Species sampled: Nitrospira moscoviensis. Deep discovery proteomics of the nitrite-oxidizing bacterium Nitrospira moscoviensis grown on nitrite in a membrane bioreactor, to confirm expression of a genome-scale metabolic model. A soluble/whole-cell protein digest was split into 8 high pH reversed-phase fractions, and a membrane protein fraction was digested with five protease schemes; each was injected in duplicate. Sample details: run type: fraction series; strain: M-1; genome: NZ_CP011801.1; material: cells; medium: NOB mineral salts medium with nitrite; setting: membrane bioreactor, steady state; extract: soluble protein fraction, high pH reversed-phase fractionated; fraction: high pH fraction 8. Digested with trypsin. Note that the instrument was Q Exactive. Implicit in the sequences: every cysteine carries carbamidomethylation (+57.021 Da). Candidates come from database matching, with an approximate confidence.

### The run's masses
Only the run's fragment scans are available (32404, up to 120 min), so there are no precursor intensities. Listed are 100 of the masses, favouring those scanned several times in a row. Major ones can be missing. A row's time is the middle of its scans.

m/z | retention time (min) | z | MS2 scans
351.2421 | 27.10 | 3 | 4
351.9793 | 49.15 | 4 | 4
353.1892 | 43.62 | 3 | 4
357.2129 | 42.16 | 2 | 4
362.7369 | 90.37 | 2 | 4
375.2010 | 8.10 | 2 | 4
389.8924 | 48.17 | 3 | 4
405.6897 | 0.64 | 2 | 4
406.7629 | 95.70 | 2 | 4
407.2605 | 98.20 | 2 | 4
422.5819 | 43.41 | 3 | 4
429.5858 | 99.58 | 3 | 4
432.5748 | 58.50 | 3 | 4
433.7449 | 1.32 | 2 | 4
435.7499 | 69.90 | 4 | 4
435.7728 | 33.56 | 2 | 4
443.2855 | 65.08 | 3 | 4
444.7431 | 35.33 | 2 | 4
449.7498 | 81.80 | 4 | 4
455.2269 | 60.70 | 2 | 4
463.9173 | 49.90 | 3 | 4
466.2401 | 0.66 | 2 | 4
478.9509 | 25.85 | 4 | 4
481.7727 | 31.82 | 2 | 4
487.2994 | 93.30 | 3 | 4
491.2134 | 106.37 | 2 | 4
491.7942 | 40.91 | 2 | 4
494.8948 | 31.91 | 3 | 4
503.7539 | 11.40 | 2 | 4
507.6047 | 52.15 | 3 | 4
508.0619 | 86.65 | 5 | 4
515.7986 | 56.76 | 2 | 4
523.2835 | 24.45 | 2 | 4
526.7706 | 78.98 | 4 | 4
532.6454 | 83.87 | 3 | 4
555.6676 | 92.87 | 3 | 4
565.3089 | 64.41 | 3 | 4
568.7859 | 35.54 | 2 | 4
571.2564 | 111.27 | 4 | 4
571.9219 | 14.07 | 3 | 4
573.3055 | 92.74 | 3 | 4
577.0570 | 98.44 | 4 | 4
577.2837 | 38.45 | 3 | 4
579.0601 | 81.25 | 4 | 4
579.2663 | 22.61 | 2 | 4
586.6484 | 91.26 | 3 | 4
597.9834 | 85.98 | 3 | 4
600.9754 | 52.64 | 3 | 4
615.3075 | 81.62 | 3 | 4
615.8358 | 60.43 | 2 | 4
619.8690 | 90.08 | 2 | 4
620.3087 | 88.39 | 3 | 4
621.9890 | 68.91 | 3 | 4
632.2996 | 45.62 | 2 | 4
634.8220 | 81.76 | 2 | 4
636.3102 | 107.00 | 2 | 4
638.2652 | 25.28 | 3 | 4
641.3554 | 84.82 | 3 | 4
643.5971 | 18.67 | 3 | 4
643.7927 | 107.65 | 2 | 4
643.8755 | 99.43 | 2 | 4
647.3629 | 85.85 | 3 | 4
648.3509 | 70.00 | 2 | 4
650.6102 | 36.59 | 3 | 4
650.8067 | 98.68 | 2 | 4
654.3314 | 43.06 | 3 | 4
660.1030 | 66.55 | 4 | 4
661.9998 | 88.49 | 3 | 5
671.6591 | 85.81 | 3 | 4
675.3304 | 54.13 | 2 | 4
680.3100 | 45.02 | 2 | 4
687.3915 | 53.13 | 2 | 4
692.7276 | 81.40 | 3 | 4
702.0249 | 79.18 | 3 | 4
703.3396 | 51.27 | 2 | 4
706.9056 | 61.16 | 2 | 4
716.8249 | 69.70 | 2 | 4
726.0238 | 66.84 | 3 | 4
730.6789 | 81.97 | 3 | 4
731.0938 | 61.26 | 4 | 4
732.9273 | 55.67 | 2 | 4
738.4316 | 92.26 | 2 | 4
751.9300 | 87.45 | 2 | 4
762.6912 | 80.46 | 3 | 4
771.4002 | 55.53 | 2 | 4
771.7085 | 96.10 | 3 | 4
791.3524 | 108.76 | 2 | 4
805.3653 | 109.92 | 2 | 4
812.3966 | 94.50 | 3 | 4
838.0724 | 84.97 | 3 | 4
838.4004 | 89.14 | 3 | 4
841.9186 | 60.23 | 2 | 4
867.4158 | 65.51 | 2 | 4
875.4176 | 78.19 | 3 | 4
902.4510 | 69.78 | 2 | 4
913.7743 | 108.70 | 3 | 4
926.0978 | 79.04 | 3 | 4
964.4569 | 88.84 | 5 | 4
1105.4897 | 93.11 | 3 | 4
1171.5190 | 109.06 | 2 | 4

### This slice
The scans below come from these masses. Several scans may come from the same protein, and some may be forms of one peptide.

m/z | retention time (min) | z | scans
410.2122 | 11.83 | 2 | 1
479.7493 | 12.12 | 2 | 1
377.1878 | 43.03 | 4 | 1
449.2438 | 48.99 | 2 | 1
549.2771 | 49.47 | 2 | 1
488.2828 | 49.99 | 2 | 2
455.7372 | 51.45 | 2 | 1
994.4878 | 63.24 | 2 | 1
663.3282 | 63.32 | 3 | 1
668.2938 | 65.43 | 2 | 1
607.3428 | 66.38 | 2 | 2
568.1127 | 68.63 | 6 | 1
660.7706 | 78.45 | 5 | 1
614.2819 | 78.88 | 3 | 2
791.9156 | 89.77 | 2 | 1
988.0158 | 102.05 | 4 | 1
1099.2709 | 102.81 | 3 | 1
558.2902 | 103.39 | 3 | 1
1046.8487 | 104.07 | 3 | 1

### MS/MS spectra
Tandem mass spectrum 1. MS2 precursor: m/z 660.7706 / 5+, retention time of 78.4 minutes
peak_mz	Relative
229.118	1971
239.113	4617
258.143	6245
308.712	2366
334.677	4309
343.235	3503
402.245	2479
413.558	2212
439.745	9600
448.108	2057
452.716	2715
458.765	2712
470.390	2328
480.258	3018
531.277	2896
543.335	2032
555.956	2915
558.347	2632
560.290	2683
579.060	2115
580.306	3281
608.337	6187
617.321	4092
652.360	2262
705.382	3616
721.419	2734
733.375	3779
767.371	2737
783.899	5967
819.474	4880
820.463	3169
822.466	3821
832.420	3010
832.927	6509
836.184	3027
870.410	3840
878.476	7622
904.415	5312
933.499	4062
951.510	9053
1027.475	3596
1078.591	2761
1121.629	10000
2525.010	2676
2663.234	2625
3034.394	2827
Match: LLNRPPAGPLGTPEEIHTTILTVPLHELNR picked at isotope +1
P(correct): 60%
Other contenders: something unlisted [40%]
From: Putative chemiosmotic efflux system B protein C (NITMOv2_1929, A0A0K2GBM1), if the peptide is right
Ions assigned: y7 2+ at 439.745 | y7 at 878.476 | b8 at 819.474 | y5 2+ at 334.677 | y14 2+ at 822.466 | y4 at 531.277 | y9 at 1078.591 | b9 2+ at 458.765 | y3 at 402.245

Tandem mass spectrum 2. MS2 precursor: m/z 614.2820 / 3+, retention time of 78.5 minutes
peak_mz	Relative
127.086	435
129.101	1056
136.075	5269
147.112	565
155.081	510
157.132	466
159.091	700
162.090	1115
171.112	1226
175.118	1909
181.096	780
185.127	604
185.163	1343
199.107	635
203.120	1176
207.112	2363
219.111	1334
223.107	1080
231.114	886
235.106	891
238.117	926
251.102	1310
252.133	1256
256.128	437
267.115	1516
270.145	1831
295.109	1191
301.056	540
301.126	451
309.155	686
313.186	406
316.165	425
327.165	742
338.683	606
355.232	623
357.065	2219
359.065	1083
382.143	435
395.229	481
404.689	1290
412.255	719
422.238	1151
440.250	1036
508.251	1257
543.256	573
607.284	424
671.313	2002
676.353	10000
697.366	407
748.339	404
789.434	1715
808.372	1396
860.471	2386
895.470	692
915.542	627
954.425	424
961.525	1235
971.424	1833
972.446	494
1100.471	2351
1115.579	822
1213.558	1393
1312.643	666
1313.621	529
Match: FSYMVIEYHYGFER
P(correct): 99%
From: Putative SAM-dependent methyltransferase (NITMOv2_3500, A0A0K2GH06)
Ions assigned: Imm-Y at 136.075 | a2 at 207.112 | y8 at 1100.471 | y5 at 671.313 | y1 at 175.118 | y7 at 971.424 | y6 at 808.372 | y9 at 1213.558 | y6 2+ at 404.689 | y4 at 508.251 | b2 at 235.106 | y10 at 1312.643 | internal-IEYH at 543.256 | internal-SYM at 382.143 | y9 2+ at 607.284
Probably mixed in: IGPTAIPAFWR, 2+, precursor 614.84. Ions: b2 at 171.112 | b5 at 440.250 | y5 at 676.353 | y6 at 789.434 | y7 at 860.471 | y8 at 961.525

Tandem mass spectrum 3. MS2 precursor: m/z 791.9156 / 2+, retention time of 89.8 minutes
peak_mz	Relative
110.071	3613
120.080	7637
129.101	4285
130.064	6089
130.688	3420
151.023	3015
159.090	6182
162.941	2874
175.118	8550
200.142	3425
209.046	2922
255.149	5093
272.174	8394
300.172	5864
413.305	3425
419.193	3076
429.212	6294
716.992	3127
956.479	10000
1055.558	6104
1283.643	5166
Match: WLEVVSSVYFPTR
P(correct): 90%
From: Uncharacterized protein (NITMOv2_3622, A0A0K2GGQ1)
Ions assigned: y8 at 956.479 | y1 at 175.118 | a2 at 272.174 | Imm-F at 120.080 | b3 at 429.212 | Imm-W at 159.090 | y9 at 1055.558 | b2 at 300.172 | y11 at 1283.643

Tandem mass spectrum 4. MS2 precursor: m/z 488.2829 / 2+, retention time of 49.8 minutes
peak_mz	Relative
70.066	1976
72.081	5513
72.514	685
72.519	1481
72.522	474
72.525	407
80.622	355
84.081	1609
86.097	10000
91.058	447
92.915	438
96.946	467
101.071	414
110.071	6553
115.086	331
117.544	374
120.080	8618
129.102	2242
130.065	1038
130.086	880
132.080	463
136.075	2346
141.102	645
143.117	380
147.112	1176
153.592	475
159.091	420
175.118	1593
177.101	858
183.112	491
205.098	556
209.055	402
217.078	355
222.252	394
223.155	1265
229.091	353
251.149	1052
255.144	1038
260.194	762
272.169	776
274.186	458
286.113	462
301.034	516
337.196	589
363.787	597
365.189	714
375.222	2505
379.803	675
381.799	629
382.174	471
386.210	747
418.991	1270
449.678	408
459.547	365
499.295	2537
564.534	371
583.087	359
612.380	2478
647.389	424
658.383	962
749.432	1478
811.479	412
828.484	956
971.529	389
Match: FGINNGILK
P(correct): 98%
From: Putative SAM-dependent methyltransferase (NITMOv2_3500, A0A0K2GH06)
Ions assigned: Imm-L/I at 86.097 | Imm-F at 120.080 | y1-H2O at 129.102 | Imm-K-NH3 at 84.081 | y1 at 147.112 | y6 at 658.383 | y8 at 828.484 | y1-NH3 at 130.086 | a2 at 177.101 | y2 at 260.194 | b2 at 205.098 | internal-NNG at 286.113

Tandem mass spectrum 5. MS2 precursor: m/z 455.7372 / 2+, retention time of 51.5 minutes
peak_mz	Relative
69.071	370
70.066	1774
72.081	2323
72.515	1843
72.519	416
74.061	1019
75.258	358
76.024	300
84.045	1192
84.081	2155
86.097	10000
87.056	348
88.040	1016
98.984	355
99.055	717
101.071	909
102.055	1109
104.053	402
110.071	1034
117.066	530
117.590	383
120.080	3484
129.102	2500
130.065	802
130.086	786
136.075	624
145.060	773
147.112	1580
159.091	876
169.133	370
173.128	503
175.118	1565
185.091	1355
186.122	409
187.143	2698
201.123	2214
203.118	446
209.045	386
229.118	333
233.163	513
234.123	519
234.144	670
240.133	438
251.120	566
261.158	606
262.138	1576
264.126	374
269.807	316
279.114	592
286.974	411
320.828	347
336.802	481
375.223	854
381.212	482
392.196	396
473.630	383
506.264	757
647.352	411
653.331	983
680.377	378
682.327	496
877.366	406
Match: GSLFMIDK
P(correct): 99%
From: Uncharacterized protein (NITMOv2_3622, A0A0K2GGQ1)
Ions assigned: Imm-L/I at 86.097 | Imm-F at 120.080 | y1-H2O at 129.102 | Imm-K-NH3 at 84.081 | y1 at 147.112 | y2 at 262.138 | Imm-D at 88.040 | y5 at 653.331 | y3 at 375.223 | y1-NH3 at 130.086 | b2 at 145.060 | y4 at 506.264 | a2 at 117.066 | b3-H2O at 240.133 | Imm-M at 104.053 | internal-LFM at 392.196

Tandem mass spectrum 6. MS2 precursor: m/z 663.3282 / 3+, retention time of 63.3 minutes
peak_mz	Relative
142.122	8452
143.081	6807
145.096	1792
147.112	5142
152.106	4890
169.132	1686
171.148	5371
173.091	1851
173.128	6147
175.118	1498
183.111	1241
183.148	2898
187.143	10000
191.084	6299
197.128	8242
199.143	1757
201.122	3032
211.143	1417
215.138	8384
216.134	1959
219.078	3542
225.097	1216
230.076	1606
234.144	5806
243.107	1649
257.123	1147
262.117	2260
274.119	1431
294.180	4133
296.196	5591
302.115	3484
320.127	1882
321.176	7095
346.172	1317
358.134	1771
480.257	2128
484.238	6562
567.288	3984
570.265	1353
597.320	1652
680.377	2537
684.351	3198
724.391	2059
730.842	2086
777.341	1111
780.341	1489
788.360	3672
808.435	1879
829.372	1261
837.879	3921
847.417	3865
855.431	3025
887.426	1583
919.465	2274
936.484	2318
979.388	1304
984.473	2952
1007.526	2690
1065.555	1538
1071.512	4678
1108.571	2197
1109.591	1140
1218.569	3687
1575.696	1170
Match: LTVVDNQFSHYSIYSSK
P(correct): 99%
From: Uncharacterized protein (NITMOv2_3622, A0A0K2GGQ1)
Ions assigned: a2 at 187.143 | b2 at 215.138 | b2-H2O at 197.128 | y3 at 321.176 | y4 at 484.238 | internal-TV-CO at 173.128 | y2 at 234.144 | b3-H2O at 296.196 | internal-VV-CO at 171.148 | y1 at 147.112 | y9 at 1071.512 | y14 2+ at 837.879 | y7 at 847.417 | y10 at 1218.569 | y13 2+ at 788.360 | y6 at 684.351 | internal-TV at 201.122 | y8 at 984.473 | y12 2+ at 730.842 | y2-H2O at 216.134 | internal-DNQ at 358.134 | internal-VV at 199.143 | y5 at 597.320 | internal-NQ at 243.107 | internal-DN at 230.076 | y15 2+ at 887.426 | y14-NH3 2+ at 829.372 | internal-TV-H2O at 183.111 | internal-SH at 225.097 | y13 at 1575.696

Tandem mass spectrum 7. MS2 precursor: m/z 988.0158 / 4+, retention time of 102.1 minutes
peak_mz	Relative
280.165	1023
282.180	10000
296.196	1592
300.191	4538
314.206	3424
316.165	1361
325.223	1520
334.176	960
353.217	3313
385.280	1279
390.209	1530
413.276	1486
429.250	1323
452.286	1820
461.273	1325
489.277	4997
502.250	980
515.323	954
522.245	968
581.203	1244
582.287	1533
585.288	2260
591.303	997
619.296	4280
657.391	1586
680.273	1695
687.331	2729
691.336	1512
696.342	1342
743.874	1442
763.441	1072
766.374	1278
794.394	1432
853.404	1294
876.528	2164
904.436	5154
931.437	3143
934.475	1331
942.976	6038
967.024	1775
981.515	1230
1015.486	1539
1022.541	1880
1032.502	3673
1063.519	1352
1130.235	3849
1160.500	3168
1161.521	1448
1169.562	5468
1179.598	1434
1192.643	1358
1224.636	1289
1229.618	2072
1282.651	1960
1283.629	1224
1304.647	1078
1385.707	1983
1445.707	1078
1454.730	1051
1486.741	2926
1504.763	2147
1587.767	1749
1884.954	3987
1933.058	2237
Match: VSLLFPPTWHPSQPYLSLPSLTGFLHQGGVSDVSQR picked at isotope +1
P(correct): 90%
From: Uncharacterized protein (NITMOv2_3622, A0A0K2GGQ1)
Ions assigned: b3-H2O at 282.180 | y18 2+ at 942.976 | y11 at 1169.562 | y9 at 904.436 | y4 at 489.277 | b3 at 300.191 | internal-PPTWH at 619.296 | y18 at 1884.954 | y31 3+ at 1130.235 | y10 at 1032.502 | internal-SLL at 314.206 | y14 at 1486.741 | y11 2+ at 585.288 | y23 2+ at 1229.618 | y26 2+ at 1385.707 | y12 at 1282.651 | y15 at 1587.767 | internal-SLL-H2O at 296.196 | b6 at 657.391 | y10-NH3 at 1015.486 | y3 at 390.209 | y6 at 691.336 | b4 at 413.276 | y14 2+ at 743.874 | y15 2+ at 794.394 | y18-NH3 2+ at 934.475 | internal-SLLF at 461.273 | a4 at 385.280 | y27-NH3 2+ at 1445.707 | internal-PTWH at 522.245

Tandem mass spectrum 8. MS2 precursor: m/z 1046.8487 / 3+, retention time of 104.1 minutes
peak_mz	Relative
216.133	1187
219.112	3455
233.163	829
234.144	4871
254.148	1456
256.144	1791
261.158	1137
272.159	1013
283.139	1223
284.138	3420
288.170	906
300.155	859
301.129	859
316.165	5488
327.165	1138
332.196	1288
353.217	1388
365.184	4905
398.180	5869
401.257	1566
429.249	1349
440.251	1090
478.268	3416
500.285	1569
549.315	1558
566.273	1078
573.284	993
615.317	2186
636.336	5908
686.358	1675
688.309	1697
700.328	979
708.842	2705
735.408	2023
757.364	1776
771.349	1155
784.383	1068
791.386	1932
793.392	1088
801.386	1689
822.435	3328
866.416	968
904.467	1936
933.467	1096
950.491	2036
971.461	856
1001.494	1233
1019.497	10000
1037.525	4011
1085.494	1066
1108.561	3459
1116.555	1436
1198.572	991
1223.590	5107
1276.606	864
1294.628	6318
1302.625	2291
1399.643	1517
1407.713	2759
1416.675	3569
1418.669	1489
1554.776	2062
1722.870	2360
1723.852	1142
Match: FALSDKELDPWNPAFLADASQSVSALMSK
P(correct): 99%
From: Lipoprotein SmpA/OmlA domain-containing protein (NITMOv2_4805, A0A0K2GJP1)
Ions assigned: b9 at 1019.497 | y13 at 1294.628 | y6 at 636.336 | internal-PWN at 398.180 | internal-PAF at 316.165 | y12 at 1223.590 | y3 at 365.184 | y2 at 234.144 | y10 at 1037.525 | b12 at 1416.675 | y11 at 1108.561 | b2 at 219.112 | internal-PW at 284.138 | y4 at 478.268 | y8 at 822.435 | y14 at 1407.713 | b12 2+ at 708.842 | y17 at 1722.870 | b11 at 1302.625 | y15 at 1554.776 | y9 at 950.491 | y7 at 735.408 | b8 at 904.467 | b7 at 791.386 | internal-PW-CO at 256.144 | b13 2+ at 757.364 | internal-PAFLA at 500.285 | b12-NH3 at 1399.643 | internal-ALS-H2O at 254.148 | b10 at 1116.555 | internal-PAFL at 429.249 | b3 at 332.196 | b9-H2O at 1001.494 | internal-NPA at 283.139 | y2-H2O at 216.133 | internal-FL at 261.158 | y9-NH3 at 933.467 | internal-PWNPA at 566.273 | internal-ALS at 272.159 | b12-NH3 2+ at 700.328 | b15 2+ at 866.416 | y13-H2O at 1276.606 | internal-LAD at 300.155 | internal-WN at 301.129 | internal-FL-CO at 233.163

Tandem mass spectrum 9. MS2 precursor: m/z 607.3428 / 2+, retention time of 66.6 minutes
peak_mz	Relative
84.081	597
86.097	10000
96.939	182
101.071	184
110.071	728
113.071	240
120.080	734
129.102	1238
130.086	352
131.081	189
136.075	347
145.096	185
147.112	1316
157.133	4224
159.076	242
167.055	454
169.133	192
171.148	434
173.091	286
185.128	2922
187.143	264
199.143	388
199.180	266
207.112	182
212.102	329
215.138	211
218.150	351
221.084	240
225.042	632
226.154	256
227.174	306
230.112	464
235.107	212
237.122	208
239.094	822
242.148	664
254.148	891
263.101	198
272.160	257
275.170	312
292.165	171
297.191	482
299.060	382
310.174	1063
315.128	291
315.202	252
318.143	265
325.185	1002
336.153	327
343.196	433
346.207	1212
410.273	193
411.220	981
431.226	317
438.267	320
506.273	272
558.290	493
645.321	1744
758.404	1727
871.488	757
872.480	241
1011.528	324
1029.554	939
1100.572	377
Match: LAGTIISFTYK
P(correct): 99%
From: Putative SAM-dependent methyltransferase (NITMOv2_3500, A0A0K2GH06)
Ions assigned: Imm-L/I at 86.097 | a2 at 157.133 | b2 at 185.128 | y5 at 645.321 | y6 at 758.404 | y1 at 147.112 | y1-H2O at 129.102 | y2 at 310.174 | b4-H2O at 325.185 | y3 at 411.220 | y9 at 1029.554 | internal-GTI-H2O at 254.148 | y7 at 871.488 | Imm-F at 120.080 | b3 at 242.148 | Imm-K-NH3 at 84.081 | y4 at 558.290 | internal-AGT at 230.112 | b4 at 343.196 | y1-NH3 at 130.086 | Imm-Y at 136.075 | internal-AGT-H2O at 212.102 | internal-SFT at 336.153 | b5-H2O at 438.267 | internal-II at 227.174 | y9-H2O 2+ at 506.273 | internal-II-CO at 199.180 | internal-SFT-H2O at 318.143 | internal-TI-CO at 187.143 | internal-GTI at 272.160 | a4 at 315.202 | internal-GT at 159.076 | internal-SF at 235.107 | internal-TI at 215.138 | internal-GT-CO at 131.081 | internal-SF-CO at 207.112 | y2-H2O at 292.165

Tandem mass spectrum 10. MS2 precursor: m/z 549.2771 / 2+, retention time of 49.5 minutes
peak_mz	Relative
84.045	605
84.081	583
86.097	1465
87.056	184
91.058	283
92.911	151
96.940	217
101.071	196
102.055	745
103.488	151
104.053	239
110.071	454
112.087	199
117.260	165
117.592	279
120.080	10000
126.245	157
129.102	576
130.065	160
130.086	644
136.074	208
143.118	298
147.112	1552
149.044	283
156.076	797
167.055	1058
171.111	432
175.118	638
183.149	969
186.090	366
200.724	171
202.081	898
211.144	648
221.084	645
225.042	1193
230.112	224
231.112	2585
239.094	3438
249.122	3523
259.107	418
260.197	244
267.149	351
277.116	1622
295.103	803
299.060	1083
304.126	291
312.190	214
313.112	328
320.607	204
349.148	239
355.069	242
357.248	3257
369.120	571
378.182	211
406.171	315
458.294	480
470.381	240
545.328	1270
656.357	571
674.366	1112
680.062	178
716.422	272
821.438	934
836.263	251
Match: EFFESTPIK
P(correct): 99%
From: Putative SAM-dependent methyltransferase (NITMOv2_3500, A0A0K2GH06)
Ions assigned: Imm-F at 120.080 | a2 at 249.122 | y3 at 357.248 | b2 at 277.116 | y1 at 147.112 | Imm-L/I at 86.097 | y5 at 545.328 | y6 at 674.366 | internal-PI-CO at 183.149 | y7 at 821.438 | a1 at 102.055 | internal-PI at 211.144 | y1-NH3 at 130.086 | Imm-E-H2O at 84.045 | Imm-K-NH3 at 84.081 | y1-H2O at 129.102 | y6-H2O at 656.357 | y4 at 458.294 | b2-H2O at 259.107 | b3-H2O at 406.171 | y2 at 260.197 | internal-TPI at 312.190

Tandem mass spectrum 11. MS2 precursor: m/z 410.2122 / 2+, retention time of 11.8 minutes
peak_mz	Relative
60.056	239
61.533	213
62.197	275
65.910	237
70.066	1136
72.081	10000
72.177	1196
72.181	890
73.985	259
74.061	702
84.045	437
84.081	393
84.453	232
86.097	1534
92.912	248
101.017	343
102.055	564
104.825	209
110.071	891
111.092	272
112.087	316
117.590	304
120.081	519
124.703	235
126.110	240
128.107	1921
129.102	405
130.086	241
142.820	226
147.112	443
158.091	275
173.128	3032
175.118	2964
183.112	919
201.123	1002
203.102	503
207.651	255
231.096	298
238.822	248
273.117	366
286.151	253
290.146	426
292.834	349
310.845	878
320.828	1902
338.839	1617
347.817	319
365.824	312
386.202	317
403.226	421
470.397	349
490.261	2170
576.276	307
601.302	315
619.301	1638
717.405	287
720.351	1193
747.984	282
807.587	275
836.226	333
Match: VTESLDR
P(correct): 99%
From: Uncharacterized protein (NITMOv2_3622, A0A0K2GGQ1)
Ions assigned: Imm-V at 72.081 | a2 at 173.128 | y1 at 175.118 | y4 at 490.261 | y5 at 619.301 | Imm-L/I at 86.097 | y6 at 720.351 | b2 at 201.123 | b2-H2O at 183.112 | Imm-T at 74.061 | Imm-E at 102.055 | internal-TE-CO at 203.102 | Imm-E-H2O at 84.045 | y2 at 290.146 | y3 at 403.226 | y2-NH3 at 273.117 | y3-NH3 at 386.202 | Imm-R-NH3 at 112.087 | internal-TE at 231.096 | y1-NH3 at 158.091

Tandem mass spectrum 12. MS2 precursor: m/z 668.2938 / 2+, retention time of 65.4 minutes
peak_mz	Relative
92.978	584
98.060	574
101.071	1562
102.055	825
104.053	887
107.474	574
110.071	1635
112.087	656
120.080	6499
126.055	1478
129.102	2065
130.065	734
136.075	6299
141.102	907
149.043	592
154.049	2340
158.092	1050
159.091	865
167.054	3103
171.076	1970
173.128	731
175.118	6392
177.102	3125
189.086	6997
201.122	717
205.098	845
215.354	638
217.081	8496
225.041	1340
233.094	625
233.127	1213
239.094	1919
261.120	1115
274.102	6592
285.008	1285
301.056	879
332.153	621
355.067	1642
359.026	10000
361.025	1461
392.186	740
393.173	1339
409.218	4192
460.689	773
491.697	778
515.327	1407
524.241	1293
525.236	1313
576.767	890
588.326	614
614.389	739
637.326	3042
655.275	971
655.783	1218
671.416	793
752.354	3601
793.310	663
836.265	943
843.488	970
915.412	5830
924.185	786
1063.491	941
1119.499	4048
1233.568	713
Match: SEGFYDLDAYR
P(correct): 99%
From: Uncharacterized protein (NITMOv2_3622, A0A0K2GGQ1)
Ions assigned: b2 at 217.081 | a2 at 189.086 | b3 at 274.102 | Imm-F at 120.080 | y1 at 175.118 | Imm-Y at 136.075 | y7 at 915.412 | y3 at 409.218 | y9 at 1119.499 | y6 at 752.354 | y5 at 637.326 | y4 at 524.241 | y1-NH3 at 158.092 | Imm-E at 102.055 | y3-NH3 at 392.186 | Imm-R-NH3 at 112.087

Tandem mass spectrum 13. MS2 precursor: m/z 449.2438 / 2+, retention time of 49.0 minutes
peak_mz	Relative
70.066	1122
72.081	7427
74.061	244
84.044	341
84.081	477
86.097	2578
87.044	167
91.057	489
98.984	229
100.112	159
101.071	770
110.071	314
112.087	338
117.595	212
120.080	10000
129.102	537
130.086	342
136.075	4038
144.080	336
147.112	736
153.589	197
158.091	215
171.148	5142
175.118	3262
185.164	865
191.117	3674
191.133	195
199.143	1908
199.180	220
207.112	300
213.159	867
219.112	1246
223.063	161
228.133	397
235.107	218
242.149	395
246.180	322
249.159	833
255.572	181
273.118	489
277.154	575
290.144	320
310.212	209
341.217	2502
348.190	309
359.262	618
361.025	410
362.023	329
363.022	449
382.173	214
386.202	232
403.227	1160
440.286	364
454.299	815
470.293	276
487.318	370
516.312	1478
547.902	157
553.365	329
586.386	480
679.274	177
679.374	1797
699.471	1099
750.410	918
Match: FAYLIDR
P(correct): 99%
From: Uncharacterized protein (NITMOv2_3622, A0A0K2GGQ1)
Ions assigned: Imm-F at 120.080 | Imm-Y at 136.075 | a2 at 191.117 | y1 at 175.118 | Imm-L/I at 86.097 | y5 at 679.374 | y4 at 516.312 | b2 at 219.112 | y3 at 403.227 | y6 at 750.410 | internal-YL-CO at 249.159 | internal-YL at 277.154 | y2-NH3 at 273.118 | Imm-R-NH3 at 112.087 | y2 at 290.144 | internal-AYL at 348.190 | internal-AY-CO at 207.112 | y3-NH3 at 386.202 | internal-AY at 235.107 | y1-NH3 at 158.091 | b3 at 382.173

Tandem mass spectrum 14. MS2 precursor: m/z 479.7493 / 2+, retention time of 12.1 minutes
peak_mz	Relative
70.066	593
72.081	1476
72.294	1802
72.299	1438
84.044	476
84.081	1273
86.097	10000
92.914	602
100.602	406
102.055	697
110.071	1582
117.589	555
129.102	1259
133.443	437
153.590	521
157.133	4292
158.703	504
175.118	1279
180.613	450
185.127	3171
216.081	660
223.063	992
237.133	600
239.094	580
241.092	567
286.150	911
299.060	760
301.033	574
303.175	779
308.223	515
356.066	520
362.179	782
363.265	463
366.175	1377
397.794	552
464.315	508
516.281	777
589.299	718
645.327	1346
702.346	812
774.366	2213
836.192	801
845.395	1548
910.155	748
Match: LAEENVQR
P(correct): 99%
From: Putative SAM-dependent methyltransferase (NITMOv2_3500, A0A0K2GH06)
Ions assigned: Imm-L/I at 86.097 | a2 at 157.133 | b2 at 185.127 | y6 at 774.366 | y7 at 845.395 | Imm-V at 72.081 | y5 at 645.327 | y1 at 175.118 | y2-NH3 at 286.150 | y2 at 303.175 | y4 at 516.281 | Imm-E at 102.055 | Imm-E-H2O at 84.044

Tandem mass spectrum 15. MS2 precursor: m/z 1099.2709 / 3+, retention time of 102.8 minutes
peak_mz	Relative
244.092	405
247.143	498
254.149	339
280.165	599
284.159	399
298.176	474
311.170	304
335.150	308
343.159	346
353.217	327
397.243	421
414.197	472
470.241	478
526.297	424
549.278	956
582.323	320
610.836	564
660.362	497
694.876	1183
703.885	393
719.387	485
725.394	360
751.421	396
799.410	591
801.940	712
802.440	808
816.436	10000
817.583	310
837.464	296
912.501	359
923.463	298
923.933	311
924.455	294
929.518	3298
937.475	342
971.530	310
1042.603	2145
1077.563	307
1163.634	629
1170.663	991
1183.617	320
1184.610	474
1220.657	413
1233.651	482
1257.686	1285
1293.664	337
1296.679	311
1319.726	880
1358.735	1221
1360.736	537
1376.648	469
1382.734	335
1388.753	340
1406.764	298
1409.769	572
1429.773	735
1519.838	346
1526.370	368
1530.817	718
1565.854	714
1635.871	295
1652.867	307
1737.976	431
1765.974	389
Match: FVPSIVGDRPDLIGVSITATSQIIPGLTLCR
P(correct): 99%
From: Uncharacterized protein (NITMOv2_3622, A0A0K2GGQ1)
Ions assigned: y7 at 816.436 | y8 at 929.518 | y9 at 1042.603 | y11 at 1257.686 | y12 at 1358.735 | y10 at 1170.663 | y4 at 549.278 | y13 at 1429.773 | y14 at 1530.817 | b15 at 1565.854 | internal-PSI-H2O at 280.165 | y7-NH3 at 799.410 | b13 at 1409.769 | b2 at 247.143 | y6 at 719.387 | internal-PSI at 298.176 | a17 at 1737.976 | b5-H2O at 526.297 | internal-VPSI at 397.243 | internal-VPS at 284.159 | b17 at 1765.974 | b14-NH3 2+ at 725.394 | y8-NH3 at 912.501 | b11 at 1183.617 | b12 at 1296.679 | b9 at 971.530 | y2 at 335.150 | b16 at 1652.867 | b16-NH3 at 1635.871

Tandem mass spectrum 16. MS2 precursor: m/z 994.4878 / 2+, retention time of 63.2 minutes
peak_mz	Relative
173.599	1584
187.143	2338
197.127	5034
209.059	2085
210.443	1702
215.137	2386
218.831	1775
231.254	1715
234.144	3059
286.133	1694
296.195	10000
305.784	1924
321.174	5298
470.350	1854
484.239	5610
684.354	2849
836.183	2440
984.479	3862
Same neutral mass as scan 6, at another charge and at about the same time. Recurring here: scan 6's b2, y2, y3, y4, y6 and y8.
Match: LTVVDNQFSHYSIYSSK
P(correct): 90%
From: Uncharacterized protein (NITMOv2_3622, A0A0K2GGQ1)
Ions assigned: b3-H2O at 296.195 | y4 at 484.239 | y3 at 321.174 | b2-H2O at 197.127 | y8 at 984.479 | y2 at 234.144 | y6 at 684.354 | b2 at 215.137 | a2 at 187.143

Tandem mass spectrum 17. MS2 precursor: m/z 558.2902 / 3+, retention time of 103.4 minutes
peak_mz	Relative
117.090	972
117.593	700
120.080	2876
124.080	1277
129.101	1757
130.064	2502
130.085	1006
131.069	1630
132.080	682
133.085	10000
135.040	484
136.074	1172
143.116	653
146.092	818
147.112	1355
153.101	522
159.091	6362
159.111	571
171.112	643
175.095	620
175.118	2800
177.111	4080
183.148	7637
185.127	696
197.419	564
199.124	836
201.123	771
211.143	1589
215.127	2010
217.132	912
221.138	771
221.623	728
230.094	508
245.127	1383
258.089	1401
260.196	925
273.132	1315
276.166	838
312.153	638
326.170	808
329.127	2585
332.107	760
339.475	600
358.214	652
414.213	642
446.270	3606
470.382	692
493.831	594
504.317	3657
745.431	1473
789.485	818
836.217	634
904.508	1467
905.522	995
Match: NWPCAISVWLGLTR
P(correct): 90%
From: Putative SAM-dependent methyltransferase (NITMOv2_3500, A0A0K2GH06)
Ions assigned: Imm-W at 159.091 | y4 at 446.270 | y1 at 175.118 | internal-PCA at 329.127 | y4-NH3 2+ at 215.127 | y6 at 745.431 | a2 at 273.132 | y2 at 276.166

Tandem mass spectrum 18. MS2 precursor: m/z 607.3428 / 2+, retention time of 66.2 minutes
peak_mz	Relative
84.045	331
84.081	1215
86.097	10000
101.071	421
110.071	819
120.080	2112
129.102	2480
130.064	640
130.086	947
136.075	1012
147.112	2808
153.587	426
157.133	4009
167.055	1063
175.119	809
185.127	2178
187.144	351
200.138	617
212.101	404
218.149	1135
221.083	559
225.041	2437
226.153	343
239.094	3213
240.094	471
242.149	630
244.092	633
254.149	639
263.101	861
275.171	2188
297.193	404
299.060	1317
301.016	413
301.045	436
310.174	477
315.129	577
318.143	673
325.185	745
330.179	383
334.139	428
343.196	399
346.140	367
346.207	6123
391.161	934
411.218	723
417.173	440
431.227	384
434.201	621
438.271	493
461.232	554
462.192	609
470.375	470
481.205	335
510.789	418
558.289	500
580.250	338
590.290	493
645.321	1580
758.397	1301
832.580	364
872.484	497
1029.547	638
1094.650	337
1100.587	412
The same precursor as scan 9 and at about the same time. Recurring here: scan 9's b4, y1, y2, y3, y4, y5, y6 and y9.
Match: LAGTIISFTYK
P(correct): 99%
From: Putative SAM-dependent methyltransferase (NITMOv2_3500, A0A0K2GH06)
Ions assigned: Imm-L/I at 86.097 | a2 at 157.133 | y1 at 147.112 | y1-H2O at 129.102 | b2 at 185.127 | Imm-F at 120.080 | y5 at 645.321 | y6 at 758.397 | Imm-K-NH3 at 84.081 | Imm-Y at 136.075 | y1-NH3 at 130.086 | b4-H2O at 325.185 | y3 at 411.218 | y9 at 1029.547 | b3 at 242.149 | y4 at 558.289 | b5-H2O at 438.271 | y2 at 310.174 | y10 at 1100.587 | b4 at 343.196

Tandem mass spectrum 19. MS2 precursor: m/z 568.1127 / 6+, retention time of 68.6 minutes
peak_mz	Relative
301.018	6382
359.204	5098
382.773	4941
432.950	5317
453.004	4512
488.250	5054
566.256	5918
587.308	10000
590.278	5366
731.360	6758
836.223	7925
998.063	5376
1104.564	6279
Match: AHLEDAGFVVHHTAPHWVYMPYLKDEPSR picked at isotope +1
P(correct): 60%
Other contenders: something unlisted [40%]
From: Putative SAM-dependent methyltransferase (NITMOv2_3500, A0A0K2GH06), if the peptide is right
Ions assigned: y6 at 731.360 | y9 at 1104.564 | b5 at 566.256 | y3 at 359.204 | y4 at 488.250

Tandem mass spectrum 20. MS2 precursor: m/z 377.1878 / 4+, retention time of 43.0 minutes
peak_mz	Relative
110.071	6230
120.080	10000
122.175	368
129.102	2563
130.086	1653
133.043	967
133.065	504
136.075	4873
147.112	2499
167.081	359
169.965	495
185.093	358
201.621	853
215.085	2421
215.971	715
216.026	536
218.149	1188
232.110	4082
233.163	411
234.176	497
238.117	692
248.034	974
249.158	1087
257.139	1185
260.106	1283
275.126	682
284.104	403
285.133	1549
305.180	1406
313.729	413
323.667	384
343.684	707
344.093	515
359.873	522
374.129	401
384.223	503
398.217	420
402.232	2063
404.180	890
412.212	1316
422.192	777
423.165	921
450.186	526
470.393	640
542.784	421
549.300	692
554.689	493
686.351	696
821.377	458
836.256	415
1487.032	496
Match: CVYLFHHFPSAK
P(correct): 99%
From: Putative SAM-dependent methyltransferase (NITMOv2_3500, A0A0K2GH06)
Ions assigned: Imm-F at 120.080 | Imm-H at 110.071 | Imm-Y at 136.075 | a2 at 232.110 | y1-H2O at 129.102 | y1 at 147.112 | y4 at 402.232 | y1-NH3 at 130.086 | internal-FH at 285.133 | y3 at 305.180 | y7 2+ at 412.212 | b2 at 260.106 | y2 at 218.149 | internal-FH-CO at 257.139 | a1 at 133.043 | b3 at 423.165 | y4 2+ at 201.621 | internal-FHH at 422.192 | y6 2+ at 343.684 | y6 at 686.351 | y5 at 549.300 | internal-HH at 275.126 | y4-H2O at 384.223 | internal-LFH at 398.217 | internal-PS-H2O at 167.081 | internal-PS at 185.093

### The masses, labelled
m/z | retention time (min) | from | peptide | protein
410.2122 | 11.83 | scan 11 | VTESLDR | Uncharacterized protein (A0A0K2GGQ1)
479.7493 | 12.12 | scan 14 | LAEENVQR | Putative SAM-dependent methyltransferase (A0A0K2GH06)
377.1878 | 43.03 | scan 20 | CVYLFHHFPSAK | Putative SAM-dependent methyltransferase (A0A0K2GH06)
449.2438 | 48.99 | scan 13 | FAYLIDR | Uncharacterized protein (A0A0K2GGQ1)
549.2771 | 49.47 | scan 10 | EFFESTPIK | Putative SAM-dependent methyltransferase (A0A0K2GH06)
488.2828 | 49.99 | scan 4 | FGINNGILK | Putative SAM-dependent methyltransferase (A0A0K2GH06)
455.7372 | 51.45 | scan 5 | GSLFMIDK | Uncharacterized protein (A0A0K2GGQ1)
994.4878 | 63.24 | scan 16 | LTVVDNQFSHYSIYSSK | Uncharacterized protein (A0A0K2GGQ1)
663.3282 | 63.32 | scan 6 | LTVVDNQFSHYSIYSSK | Uncharacterized protein (A0A0K2GGQ1)
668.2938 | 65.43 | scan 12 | SEGFYDLDAYR | Uncharacterized protein (A0A0K2GGQ1)
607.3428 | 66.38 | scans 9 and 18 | LAGTIISFTYK | Putative SAM-dependent methyltransferase (A0A0K2GH06)
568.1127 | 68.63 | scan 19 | AHLEDAGFVVHHTAPHWVYMPYLKDEPSR picked at isotope +1 (uncertain) | Putative SAM-dependent methyltransferase (A0A0K2GH06), if the peptide is right
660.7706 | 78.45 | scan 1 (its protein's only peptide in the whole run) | LLNRPPAGPLGTPEEIHTTILTVPLHELNR picked at isotope +1 (uncertain) | Putative chemiosmotic efflux system B protein C (A0A0K2GBM1), if the peptide is right (rests on one peptide)
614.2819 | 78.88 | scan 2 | FSYMVIEYHYGFER | Putative SAM-dependent methyltransferase (A0A0K2GH06)
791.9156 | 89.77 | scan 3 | WLEVVSSVYFPTR | Uncharacterized protein (A0A0K2GGQ1)
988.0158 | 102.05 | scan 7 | VSLLFPPTWHPSQPYLSLPSLTGFLHQGGVSDVSQR picked at isotope +1 | Uncharacterized protein (A0A0K2GGQ1)
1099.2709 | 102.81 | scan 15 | FVPSIVGDRPDLIGVSITATSQIIPGLTLCR | Uncharacterized protein (A0A0K2GGQ1)
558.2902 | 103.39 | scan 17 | NWPCAISVWLGLTR | Putative SAM-dependent methyltransferase (A0A0K2GH06)
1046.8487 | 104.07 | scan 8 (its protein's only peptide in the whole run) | FALSDKELDPWNPAFLADASQSVSALMSK | Lipoprotein SmpA/OmlA domain-containing protein (A0A0K2GJP1) (rests on one peptide)

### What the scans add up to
- Scans 2, 4, 9, 10, 14, 17, 18 and 20: 7 peptides of Putative SAM-dependent methyltransferase (NITMOv2_3500, A0A0K2GH06). These scans cover residues 17-30, 55-77, 104-112, 150-157, 213-221 and 243-256 of its 300 residues. Scan 19 may belong here too.
- Scans 3, 5, 6, 7, 11, 12, 13, 15 and 16: 8 peptides of Uncharacterized protein (NITMOv2_3622, A0A0K2GGQ1). These scans cover residues 3-38, 87-100, 110-158 and 180-210 of its 593 residues.